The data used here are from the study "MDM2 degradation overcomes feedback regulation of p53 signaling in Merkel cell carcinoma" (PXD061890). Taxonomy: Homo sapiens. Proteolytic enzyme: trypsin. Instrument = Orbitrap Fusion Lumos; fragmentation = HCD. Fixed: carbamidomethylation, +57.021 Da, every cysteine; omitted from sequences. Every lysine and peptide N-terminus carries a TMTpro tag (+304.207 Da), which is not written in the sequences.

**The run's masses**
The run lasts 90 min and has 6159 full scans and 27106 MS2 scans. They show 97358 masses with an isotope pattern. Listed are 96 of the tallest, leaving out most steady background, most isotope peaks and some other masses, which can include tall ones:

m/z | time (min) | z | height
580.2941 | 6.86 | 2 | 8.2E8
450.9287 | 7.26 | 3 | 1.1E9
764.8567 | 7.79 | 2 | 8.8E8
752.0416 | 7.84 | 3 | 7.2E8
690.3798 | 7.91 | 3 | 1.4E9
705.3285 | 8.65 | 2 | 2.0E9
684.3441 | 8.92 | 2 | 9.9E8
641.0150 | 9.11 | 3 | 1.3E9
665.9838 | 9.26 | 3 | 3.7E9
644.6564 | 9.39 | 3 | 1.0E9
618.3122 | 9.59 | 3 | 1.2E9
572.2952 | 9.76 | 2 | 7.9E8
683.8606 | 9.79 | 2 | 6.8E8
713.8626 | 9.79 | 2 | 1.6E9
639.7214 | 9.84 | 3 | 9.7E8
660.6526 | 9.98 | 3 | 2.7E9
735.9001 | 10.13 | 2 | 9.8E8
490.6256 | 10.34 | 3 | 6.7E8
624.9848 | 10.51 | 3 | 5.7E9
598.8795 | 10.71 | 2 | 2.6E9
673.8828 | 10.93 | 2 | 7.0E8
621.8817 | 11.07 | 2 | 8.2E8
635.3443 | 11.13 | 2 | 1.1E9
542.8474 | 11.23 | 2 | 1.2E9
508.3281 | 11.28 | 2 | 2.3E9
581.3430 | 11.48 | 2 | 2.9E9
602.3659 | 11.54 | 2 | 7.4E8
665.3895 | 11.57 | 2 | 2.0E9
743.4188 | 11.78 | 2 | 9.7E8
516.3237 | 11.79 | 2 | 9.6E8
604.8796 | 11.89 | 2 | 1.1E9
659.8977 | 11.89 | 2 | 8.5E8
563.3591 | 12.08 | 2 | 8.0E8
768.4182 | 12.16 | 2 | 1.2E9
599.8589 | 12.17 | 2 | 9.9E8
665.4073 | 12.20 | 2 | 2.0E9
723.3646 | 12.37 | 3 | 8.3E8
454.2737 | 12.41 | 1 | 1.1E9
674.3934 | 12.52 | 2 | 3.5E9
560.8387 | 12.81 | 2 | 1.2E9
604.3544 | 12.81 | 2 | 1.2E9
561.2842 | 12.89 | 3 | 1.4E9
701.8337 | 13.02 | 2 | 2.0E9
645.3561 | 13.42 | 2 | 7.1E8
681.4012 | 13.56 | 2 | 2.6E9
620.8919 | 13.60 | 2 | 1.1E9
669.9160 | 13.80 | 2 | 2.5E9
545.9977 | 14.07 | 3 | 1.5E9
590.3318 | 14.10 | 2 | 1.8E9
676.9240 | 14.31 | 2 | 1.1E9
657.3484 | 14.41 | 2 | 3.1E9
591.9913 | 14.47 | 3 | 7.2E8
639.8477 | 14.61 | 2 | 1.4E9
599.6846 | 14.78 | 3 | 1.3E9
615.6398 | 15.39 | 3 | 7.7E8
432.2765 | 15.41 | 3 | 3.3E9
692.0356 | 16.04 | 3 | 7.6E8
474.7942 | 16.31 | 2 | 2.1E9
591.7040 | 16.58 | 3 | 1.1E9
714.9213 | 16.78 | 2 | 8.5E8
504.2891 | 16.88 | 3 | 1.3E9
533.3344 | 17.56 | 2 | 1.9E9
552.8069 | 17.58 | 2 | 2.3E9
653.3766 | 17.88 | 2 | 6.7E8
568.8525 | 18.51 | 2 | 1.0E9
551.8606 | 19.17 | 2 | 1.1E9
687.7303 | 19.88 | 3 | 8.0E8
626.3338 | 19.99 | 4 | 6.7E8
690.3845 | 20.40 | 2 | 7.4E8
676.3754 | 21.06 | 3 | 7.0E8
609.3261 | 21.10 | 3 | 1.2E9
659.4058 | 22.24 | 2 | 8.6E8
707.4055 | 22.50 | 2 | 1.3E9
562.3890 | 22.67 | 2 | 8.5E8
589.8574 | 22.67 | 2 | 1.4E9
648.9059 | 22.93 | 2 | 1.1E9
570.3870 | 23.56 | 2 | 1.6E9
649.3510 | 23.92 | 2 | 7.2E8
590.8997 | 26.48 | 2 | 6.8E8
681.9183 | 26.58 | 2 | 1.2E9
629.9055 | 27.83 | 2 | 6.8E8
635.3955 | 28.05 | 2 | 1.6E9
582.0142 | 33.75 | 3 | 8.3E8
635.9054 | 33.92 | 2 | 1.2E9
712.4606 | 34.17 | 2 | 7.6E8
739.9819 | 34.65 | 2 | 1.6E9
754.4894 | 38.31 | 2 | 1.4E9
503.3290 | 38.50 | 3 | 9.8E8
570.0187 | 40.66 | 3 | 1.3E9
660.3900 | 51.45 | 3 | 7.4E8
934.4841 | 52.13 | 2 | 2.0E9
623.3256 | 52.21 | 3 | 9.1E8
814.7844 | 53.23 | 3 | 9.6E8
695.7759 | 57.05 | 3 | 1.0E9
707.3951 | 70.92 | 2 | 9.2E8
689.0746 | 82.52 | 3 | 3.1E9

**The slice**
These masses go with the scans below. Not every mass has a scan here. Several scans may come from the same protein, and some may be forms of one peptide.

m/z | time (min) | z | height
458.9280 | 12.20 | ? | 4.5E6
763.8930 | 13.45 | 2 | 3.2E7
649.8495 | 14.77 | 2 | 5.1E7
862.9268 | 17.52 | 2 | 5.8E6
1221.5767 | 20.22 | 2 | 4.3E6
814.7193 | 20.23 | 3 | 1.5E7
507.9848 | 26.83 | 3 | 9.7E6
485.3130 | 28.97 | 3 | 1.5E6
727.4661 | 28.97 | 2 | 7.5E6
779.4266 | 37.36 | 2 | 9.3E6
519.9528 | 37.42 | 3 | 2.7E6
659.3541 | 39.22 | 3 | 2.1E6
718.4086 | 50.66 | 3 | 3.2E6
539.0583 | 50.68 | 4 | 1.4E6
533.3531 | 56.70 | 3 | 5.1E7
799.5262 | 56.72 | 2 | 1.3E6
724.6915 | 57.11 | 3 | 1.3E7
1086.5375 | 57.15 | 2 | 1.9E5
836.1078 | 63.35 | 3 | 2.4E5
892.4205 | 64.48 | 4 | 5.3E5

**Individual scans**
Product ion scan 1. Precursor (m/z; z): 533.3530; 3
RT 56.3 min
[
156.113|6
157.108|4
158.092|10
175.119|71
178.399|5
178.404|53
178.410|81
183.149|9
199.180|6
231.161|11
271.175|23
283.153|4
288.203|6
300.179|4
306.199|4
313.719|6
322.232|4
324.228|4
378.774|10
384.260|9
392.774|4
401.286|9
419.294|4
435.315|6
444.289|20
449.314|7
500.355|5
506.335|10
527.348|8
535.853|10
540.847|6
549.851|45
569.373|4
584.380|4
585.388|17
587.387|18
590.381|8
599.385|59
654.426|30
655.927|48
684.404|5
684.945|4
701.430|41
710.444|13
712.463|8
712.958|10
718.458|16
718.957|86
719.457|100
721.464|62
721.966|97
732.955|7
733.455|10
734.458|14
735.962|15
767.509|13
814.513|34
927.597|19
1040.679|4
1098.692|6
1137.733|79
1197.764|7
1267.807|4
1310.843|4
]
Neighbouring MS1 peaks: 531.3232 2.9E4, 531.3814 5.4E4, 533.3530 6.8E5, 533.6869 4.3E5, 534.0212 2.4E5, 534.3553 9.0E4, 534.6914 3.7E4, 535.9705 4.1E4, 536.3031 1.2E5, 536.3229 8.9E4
Best match: RPLLLNSVLLR
Conf.: 0.99
From: Pre-mRNA-splicing factor SYF1 (XAB2, Q9HCS7)
Fragment matches: y1 at 175.119, y2 at 288.203, y3 at 401.286, y4 at 500.355, y5 at 587.387, y6 at 701.430, y7 at 814.513, y8 at 927.597, y9 at 1040.679, y10 at 1137.733, y10(2+) at 569.373, b1(2+) at 231.161, b4(2+) at 392.774, b5(2+) at 449.314, b6(2+) at 506.335, b7 at 1098.692, b7(2+) at 549.851, b8 at 1197.764, b8(2+) at 599.385, b9 at 1310.843, b9(2+) at 655.927, b10(2+) at 712.463, y1-H2O at 157.108, y1-NH3 at 158.092, y2-NH3 at 271.175, y3-NH3 at 384.260, y6-NH3 at 684.404, b3-NH3 at 654.426, b4-NH3 at 767.509, b7-H2O(2+) at 540.847, b8-H2O(2+) at 590.381, precursor-H2O(3+) at 527.348, PLL internal at 324.228, b10(2+) 13C at 712.958

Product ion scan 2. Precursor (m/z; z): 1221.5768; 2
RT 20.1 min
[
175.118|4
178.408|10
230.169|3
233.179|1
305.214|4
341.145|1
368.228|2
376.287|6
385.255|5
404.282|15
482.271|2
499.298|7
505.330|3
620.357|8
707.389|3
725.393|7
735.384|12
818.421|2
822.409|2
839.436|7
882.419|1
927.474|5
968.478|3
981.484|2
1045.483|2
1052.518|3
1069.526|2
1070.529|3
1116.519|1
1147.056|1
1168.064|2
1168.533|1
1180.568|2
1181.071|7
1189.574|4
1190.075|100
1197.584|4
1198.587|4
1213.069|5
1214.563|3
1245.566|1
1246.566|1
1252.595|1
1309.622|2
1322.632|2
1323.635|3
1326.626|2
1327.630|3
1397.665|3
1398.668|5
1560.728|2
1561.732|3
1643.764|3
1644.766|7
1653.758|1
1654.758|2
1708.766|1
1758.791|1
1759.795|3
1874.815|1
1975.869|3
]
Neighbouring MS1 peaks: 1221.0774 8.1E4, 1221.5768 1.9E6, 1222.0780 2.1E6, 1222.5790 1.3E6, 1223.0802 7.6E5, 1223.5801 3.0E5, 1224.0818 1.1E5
Best match: VTDDM(ox)YAEQTENPENPLR
Conf.: 0.99
From: Transcriptional regulator QRICH1 (QRICH1, Q2TAL8)
Fragment matches: y1 at 175.118, y3 at 385.255, y4 at 499.298, y6 at 725.393, y7 at 839.436, y8 at 968.478, y9 at 1069.526, y10 at 1197.584, y11 at 1326.626, y12 at 1397.665, y13 at 1560.728, b1 at 404.282, b2 at 505.330, b3 at 620.357, b4 at 735.384, b5 at 882.419, b6 at 1045.483, b7 at 1116.519, b8 at 1245.566, y3-NH3 at 368.228, y4-NH3 at 482.271, y6-H2O at 707.389, y7-NH3 at 822.409, y10-NH3 at 1180.568, y14-CH4SO at 1643.764, y15-CH4SO at 1758.791, b5-CH4SO at 818.421, b6-CH4SO at 981.484, b7-CH4SO at 1052.518, b9-CH4SO at 1309.622, b12-CH4SO at 1653.758, a1 at 376.287, precursor-CH4SO(2+) at 1189.574, precursor-NH3(2+) at 1213.069, ENP internal at 341.145, whole tag at 305.214, y10 13C at 1198.587, b8 13C at 1246.566, y11 13C at 1327.630, b12-CH4SO 13C at 1654.758

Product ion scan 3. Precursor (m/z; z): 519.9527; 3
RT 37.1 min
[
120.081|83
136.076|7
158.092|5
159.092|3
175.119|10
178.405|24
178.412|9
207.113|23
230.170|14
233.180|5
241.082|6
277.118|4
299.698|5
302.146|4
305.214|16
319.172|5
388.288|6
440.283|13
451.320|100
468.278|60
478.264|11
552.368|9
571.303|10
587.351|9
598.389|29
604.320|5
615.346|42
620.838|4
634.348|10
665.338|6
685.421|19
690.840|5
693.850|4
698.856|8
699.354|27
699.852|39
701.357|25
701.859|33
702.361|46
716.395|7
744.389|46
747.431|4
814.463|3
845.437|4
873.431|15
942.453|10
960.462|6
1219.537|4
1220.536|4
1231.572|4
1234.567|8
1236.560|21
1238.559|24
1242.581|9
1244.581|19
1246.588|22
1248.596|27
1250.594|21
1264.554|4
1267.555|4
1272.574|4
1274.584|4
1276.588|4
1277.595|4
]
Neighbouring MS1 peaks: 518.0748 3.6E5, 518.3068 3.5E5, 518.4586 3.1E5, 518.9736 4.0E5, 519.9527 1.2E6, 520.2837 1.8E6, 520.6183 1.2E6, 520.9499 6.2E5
Best match: YFEESFK
Conf.: 0.99
From: Pre-mRNA-splicing factor SYF1 (XAB2, Q9HCS7)
Fragment matches: y1 at 451.320, y2 at 598.389, y2(2+) at 299.698, y3 at 685.421, y4 at 814.463, b1 at 468.278, b2 at 615.346, b3 at 744.389, b4 at 873.431, b5 at 960.462, b5-H2O at 942.453, a1 at 440.283, a2 at 587.351, a3 at 716.395, a4 at 845.437, FE internal at 277.118, imm F at 120.081, imm Y at 136.076, whole tag at 305.214

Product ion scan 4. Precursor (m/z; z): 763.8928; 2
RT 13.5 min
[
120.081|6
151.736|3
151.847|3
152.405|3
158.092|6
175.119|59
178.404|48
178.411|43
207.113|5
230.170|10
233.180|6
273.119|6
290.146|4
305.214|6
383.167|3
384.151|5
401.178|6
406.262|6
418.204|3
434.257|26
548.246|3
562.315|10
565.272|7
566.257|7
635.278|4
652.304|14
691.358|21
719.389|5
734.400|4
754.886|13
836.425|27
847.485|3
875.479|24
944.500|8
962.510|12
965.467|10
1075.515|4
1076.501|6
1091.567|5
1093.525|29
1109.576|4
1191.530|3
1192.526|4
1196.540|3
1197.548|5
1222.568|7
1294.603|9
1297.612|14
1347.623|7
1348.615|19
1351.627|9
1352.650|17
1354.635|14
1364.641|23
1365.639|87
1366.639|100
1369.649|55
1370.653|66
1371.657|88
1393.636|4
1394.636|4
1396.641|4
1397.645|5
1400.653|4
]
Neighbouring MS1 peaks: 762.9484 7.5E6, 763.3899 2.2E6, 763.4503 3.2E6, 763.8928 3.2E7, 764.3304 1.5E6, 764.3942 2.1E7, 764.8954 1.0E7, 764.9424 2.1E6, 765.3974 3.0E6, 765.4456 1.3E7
Best match: EQEAISFQDR
Conf.: 0.99
From: Coiled-coil domain-containing protein 91 (CCDC91, Q7Z6B0)
Fragment matches: y1 at 175.119, y2 at 290.146, y3 at 418.204, y4 at 565.272, y5 at 652.304, y7 at 836.425, y8 at 965.467, y9 at 1093.525, b1 at 434.257, b2 at 562.315, b3 at 691.358, b5 at 875.479, b6 at 962.510, b7 at 1109.576, y1-NH3 at 158.092, y2-NH3 at 273.119, y3-NH3 at 401.178, y4-NH3 at 548.246, y5-NH3 at 635.278, y9-H2O at 1075.515, y9-NH3 at 1076.501, b6-H2O at 944.500, b7-H2O at 1091.567, a1 at 406.262, a5 at 847.485, precursor-H2O(2+) at 754.886, imm F at 120.081, whole tag at 305.214

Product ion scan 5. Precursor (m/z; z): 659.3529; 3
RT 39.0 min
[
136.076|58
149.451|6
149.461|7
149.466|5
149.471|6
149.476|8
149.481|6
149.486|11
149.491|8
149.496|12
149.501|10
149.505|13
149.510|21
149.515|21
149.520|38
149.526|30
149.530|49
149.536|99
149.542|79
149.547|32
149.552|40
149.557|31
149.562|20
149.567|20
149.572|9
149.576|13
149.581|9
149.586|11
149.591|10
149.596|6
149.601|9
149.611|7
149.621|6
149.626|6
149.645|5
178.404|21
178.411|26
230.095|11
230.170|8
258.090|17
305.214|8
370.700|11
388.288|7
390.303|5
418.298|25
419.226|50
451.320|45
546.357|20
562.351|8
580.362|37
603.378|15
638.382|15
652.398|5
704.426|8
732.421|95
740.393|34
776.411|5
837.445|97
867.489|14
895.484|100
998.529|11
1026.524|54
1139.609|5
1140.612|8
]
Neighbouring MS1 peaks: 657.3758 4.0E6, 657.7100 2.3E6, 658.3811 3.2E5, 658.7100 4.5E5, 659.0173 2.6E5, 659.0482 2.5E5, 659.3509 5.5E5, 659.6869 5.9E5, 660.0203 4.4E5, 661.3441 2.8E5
Best match: IQGEYMIPCEK
Conf.: 0.99
From: Cathepsin D (CTSD, P07339)
Fragment matches: y1 at 451.320, y2 at 580.362, y3 at 740.393, y3(2+) at 370.700, y4 at 837.445, y4(2+) at 419.226, b1 at 418.298, b2 at 546.357, b3 at 603.378, b4 at 732.421, b5 at 895.484, b6 at 1026.524, b7 at 1139.609, y2-H2O at 562.351, a1 at 390.303, a4 at 704.426, a5 at 867.489, a6 at 998.529, PC-CO internal at 230.095, PC internal at 258.090, imm Y at 136.076, whole tag at 305.214, b7 13C at 1140.612

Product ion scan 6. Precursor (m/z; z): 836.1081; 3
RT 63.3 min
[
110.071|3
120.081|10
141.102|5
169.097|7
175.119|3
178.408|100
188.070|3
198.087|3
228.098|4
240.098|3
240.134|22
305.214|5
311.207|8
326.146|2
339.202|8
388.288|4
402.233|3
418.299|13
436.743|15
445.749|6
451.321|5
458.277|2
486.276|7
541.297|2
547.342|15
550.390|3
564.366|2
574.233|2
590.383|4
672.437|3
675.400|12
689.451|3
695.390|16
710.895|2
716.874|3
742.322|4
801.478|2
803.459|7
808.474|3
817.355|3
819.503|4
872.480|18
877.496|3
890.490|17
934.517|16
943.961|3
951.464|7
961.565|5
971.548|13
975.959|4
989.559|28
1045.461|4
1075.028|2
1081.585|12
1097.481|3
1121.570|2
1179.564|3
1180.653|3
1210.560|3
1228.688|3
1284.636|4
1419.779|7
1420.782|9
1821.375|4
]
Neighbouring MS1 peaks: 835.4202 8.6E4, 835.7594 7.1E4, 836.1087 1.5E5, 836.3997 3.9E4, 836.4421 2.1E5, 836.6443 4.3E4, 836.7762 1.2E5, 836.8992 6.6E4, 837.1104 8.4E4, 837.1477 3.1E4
Best match: LEQQSVPAAVFGS(ph)LKED
Conf.: 0.98
From: Pre-mRNA-splicing factor SYF1 (XAB2, Q9HCS7)
Fragment matches: y3 at 695.390, y4 at 808.474, y7 at 1179.564, b1 at 418.299, b2 at 547.342, b3 at 675.400, b4 at 803.459, b5 at 890.490, b6 at 989.559, b9 at 1228.688, y5-H3PO4 at 877.496, y6-H3PO4 at 934.517, y7-H3PO4 at 1081.585, y7-H3PO4(2+) at 541.297, y8-H3PO4 at 1180.653, y11-H3PO4 at 1419.779, b5-H2O at 872.480, b6-H2O at 971.548, a6 at 961.565, PAA internal at 240.134, VPAA internal at 339.202, imm F at 120.081, whole tag at 305.214, y11-H3PO4 13C at 1420.782

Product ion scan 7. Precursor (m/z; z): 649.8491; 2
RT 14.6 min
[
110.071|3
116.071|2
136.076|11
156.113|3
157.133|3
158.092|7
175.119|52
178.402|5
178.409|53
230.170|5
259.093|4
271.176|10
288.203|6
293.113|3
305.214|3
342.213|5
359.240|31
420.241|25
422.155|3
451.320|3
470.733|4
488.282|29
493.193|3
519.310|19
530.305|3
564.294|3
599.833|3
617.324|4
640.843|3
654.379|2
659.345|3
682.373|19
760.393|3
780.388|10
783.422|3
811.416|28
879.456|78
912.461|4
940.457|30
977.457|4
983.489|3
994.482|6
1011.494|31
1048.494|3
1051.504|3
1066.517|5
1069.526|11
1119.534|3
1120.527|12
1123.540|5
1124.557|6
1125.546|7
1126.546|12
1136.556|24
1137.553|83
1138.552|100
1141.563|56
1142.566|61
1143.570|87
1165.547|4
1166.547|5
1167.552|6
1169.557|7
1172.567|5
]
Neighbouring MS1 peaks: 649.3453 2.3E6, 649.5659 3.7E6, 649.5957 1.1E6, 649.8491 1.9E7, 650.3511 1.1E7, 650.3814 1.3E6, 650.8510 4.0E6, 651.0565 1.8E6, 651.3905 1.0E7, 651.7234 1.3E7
Best match: DVYEEAIR
Conf.: 0.99
From: Pre-mRNA-splicing factor SYF1 (XAB2, Q9HCS7)
Fragment matches: y1 at 175.119, y2 at 288.203, y3 at 359.240, y4 at 488.282, y5 at 617.324, y6 at 780.388, y7 at 879.456, b1 at 420.241, b2 at 519.310, b3 at 682.373, b4 at 811.416, b5 at 940.457, b6 at 1011.494, y1-NH3 at 158.092, y2-NH3 at 271.176, y3-NH3 at 342.213, a3 at 654.379, a4 at 783.422, a5 at 912.461, precursor-H2O(2+) at 640.843, YEE internal at 422.155, YEEA internal at 493.193, imm Y at 136.076, whole tag at 305.214

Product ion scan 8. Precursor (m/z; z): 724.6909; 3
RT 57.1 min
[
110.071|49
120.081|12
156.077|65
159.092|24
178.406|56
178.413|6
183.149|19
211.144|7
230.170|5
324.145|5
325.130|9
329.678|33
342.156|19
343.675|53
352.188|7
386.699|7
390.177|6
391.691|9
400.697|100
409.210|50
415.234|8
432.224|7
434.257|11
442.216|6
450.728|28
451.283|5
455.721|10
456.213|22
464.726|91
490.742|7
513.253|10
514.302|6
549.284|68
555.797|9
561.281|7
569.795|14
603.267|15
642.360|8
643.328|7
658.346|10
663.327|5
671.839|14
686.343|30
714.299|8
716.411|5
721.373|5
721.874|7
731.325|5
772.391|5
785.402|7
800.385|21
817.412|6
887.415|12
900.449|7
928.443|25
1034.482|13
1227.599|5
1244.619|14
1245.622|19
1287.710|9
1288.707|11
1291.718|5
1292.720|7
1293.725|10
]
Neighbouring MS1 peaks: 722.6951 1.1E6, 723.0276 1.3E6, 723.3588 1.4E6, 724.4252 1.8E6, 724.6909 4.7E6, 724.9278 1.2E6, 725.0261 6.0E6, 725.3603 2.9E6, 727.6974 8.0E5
Best match: EDHNQPLFGVQFNWH
Conf.: 0.99
From: Polycomb protein EED (EED, O75530)
Fragment matches: y1 at 156.077, y2 at 342.156, y4 at 603.267, y5 at 731.325, y7 at 887.415, y8 at 1034.482, y10 at 1244.619, b1 at 434.257, b2 at 549.284, b3 at 686.343, b3(2+) at 343.675, b4 at 800.385, b4(2+) at 400.697, b5 at 928.443, b5(2+) at 464.726, b6(2+) at 513.253, b7(2+) at 569.795, b8(2+) at 643.328, b9(2+) at 671.839, b10(2+) at 721.373, b11(2+) at 785.402, y2-H2O at 324.145, y5-NH3 at 714.299, y10-NH3 at 1227.599, b4-H2O(2+) at 391.691, b5-H2O(2+) at 455.721, b5-NH3(2+) at 456.213, b7-NH3(2+) at 561.281, b9-NH3(2+) at 663.327, a3 at 658.346, a4 at 772.391, a5 at 900.449, PL-CO internal at 183.149, PL internal at 211.144, QFN internal at 390.177, PLFG internal at 415.234, FGVQ internal at 432.224, PLFGV internal at 514.302, PLFGVQ internal at 642.360, imm H at 110.071, imm F at 120.081, imm W at 159.092, b10(2+) 13C at 721.874, y10 13C at 1245.622

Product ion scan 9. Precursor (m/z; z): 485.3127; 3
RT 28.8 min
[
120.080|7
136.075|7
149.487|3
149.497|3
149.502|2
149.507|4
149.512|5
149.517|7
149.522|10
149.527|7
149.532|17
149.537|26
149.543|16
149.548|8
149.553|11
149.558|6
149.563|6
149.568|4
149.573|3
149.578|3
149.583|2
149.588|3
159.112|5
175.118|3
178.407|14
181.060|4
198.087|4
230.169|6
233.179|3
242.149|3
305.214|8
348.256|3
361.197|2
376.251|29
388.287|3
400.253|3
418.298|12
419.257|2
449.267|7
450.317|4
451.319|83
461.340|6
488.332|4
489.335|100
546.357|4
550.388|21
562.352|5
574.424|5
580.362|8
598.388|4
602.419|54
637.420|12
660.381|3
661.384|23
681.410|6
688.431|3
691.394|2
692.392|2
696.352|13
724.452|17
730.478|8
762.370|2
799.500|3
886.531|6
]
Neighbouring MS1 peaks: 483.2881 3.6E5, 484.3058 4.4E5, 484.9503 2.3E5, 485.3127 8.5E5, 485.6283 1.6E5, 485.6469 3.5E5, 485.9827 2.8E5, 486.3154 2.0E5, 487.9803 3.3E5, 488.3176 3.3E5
Best match: ALLQSSVK
Conf.: 0.99
From: Coiled-coil domain-containing protein 91 (CCDC91, Q7Z6B0)
Fragment matches: y1 at 451.319, y2 at 550.388, y3 at 637.420, y4 at 724.452, b1 at 376.251, b2 at 489.335, b3 at 602.419, b4 at 730.478, b5-H2O at 799.500, b6-H2O at 886.531, a1 at 348.256, a2 at 461.340, a3 at 574.424, LQ internal at 242.149, whole tag at 305.214

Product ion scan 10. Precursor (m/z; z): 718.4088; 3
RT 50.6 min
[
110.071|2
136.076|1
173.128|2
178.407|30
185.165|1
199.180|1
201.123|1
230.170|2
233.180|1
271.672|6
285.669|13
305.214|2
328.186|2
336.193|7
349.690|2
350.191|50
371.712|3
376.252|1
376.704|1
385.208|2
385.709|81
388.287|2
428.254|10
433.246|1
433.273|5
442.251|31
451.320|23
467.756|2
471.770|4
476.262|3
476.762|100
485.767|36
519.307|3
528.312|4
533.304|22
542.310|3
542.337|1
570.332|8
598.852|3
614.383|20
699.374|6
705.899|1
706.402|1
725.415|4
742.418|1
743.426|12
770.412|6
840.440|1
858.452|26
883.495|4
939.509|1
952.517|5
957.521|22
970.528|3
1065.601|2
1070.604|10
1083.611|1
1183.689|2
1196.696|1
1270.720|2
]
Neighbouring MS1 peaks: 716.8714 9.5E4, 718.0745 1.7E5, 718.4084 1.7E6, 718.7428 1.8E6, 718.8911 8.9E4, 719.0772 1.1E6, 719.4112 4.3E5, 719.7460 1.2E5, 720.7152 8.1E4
Best match: AGHEALSIIVDEYK
Conf.: 0.99
From: Coiled-coil domain-containing protein 91 (CCDC91, Q7Z6B0)
Fragment matches: y1 at 451.320, y2 at 614.383, y3 at 743.426, y4 at 858.452, y5 at 957.521, y6 at 1070.604, y7 at 1183.689, y8 at 1270.720, b1 at 376.252, b2 at 433.273, b3 at 570.332, b3(2+) at 285.669, b4 at 699.374, b4(2+) at 350.191, b5 at 770.412, b5(2+) at 385.709, b6 at 883.495, b6(2+) at 442.251, b7 at 970.528, b7(2+) at 485.767, b8 at 1083.611, b8(2+) at 542.310, b9 at 1196.696, b9(2+) at 598.852, b11(2+) at 705.899, y3-H2O at 725.415, y4-H2O at 840.440, y5-H2O at 939.509, b5-H2O(2+) at 376.704, b6-H2O(2+) at 433.246, b7-H2O at 952.517, b7-H2O(2+) at 476.762, b8-H2O at 1065.601, b8-H2O(2+) at 533.304, a3 at 542.337, a5 at 742.418, LS-CO internal at 173.128, LS internal at 201.123, IVD internal at 328.186, imm H at 110.071, imm Y at 136.076, whole tag at 305.214, b11(2+) 13C at 706.402

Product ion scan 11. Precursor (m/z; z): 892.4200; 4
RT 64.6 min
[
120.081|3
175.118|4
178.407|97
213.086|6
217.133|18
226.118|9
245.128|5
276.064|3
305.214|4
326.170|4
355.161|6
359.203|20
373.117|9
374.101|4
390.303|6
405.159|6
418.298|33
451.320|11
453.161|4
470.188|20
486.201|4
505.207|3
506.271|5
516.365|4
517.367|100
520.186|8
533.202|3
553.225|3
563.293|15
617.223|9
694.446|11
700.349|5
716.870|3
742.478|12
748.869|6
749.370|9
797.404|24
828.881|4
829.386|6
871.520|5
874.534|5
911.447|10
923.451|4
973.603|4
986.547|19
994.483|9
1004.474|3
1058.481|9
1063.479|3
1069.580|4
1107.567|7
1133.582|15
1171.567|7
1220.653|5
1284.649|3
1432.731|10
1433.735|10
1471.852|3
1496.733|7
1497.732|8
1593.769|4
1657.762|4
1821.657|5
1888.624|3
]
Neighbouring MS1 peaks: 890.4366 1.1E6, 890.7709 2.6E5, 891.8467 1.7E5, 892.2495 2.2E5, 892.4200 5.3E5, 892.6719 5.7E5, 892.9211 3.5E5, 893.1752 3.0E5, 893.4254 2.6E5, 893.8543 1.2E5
Best match: unknown

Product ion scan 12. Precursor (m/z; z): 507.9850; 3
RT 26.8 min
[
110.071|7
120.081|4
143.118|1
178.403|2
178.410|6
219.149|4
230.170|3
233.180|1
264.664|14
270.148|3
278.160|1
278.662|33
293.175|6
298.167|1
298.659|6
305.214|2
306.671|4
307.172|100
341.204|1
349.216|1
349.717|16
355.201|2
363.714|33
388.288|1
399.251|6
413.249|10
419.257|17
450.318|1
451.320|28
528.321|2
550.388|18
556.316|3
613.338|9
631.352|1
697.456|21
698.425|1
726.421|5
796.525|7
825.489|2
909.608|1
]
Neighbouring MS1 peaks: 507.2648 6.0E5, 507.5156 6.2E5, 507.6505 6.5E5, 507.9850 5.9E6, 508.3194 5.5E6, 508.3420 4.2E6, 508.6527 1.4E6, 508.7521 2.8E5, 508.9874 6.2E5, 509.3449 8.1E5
Best match: NHGLVFVK
Conf.: 0.99
From: Kelch-like protein 7 (KLHL7, Q8IXQ5)
Fragment matches: y1 at 451.320, y2 at 550.388, y3 at 697.456, y4 at 796.525, y5 at 909.608, b1 at 419.257, b2 at 556.316, b2(2+) at 278.662, b3 at 613.338, b3(2+) at 307.172, b4 at 726.421, b4(2+) at 363.714, b5 at 825.489, b5(2+) at 413.249, b2-NH3(2+) at 270.148, b3-H2O(2+) at 298.167, b3-NH3(2+) at 298.659, b4-NH3(2+) at 355.201, a2 at 528.321, a4 at 698.425, imm H at 110.071, imm F at 120.081, whole tag at 305.214

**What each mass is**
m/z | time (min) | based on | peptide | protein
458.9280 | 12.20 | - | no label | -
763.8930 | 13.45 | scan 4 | EQEAISFQDR | CCDC91
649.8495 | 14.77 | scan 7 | DVYEEAIR | XAB2
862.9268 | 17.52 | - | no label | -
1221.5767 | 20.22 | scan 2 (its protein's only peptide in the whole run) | VTDDM(ox)YAEQTENPENPLR | QRICH1 (rests on one peptide)
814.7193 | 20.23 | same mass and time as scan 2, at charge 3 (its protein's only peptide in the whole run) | VTDDM(ox)YAEQTENPENPLR | QRICH1 (rests on one peptide)
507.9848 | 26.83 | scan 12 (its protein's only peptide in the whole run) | NHGLVFVK | KLHL7 (rests on one peptide)
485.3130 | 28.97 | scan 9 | ALLQSSVK | CCDC91
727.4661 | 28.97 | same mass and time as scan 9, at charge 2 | ALLQSSVK | CCDC91
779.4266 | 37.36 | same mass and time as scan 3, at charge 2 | YFEESFK | XAB2
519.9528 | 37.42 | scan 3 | YFEESFK | XAB2
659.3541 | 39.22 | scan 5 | IQGEYMIPCEK | CTSD
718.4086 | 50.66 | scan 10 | AGHEALSIIVDEYK | CCDC91
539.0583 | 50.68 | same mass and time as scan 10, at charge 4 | AGHEALSIIVDEYK | CCDC91
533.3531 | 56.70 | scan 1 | RPLLLNSVLLR | XAB2
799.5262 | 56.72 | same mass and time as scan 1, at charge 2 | RPLLLNSVLLR | XAB2
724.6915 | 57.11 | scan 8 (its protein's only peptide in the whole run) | EDHNQPLFGVQFNWH | EED (rests on one peptide)
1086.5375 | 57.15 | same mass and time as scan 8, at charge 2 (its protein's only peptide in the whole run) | EDHNQPLFGVQFNWH | EED (rests on one peptide)
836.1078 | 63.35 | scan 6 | LEQQSVPAAVFGS(ph)LKED | XAB2
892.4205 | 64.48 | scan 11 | no label | -

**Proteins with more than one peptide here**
- Scans 1, 3, 6 and 7: 4 peptides of Pre-mRNA-splicing factor SYF1 (XAB2, Q9HCS7). These scans cover residues 277-284, 341-351, 533-539 and 839-855 of its 855 residues.
- Scans 4, 9 and 10: 3 peptides of Coiled-coil domain-containing protein 91 (CCDC91, Q7Z6B0). These scans cover residues 178-187 and 205-226 of its 441 residues.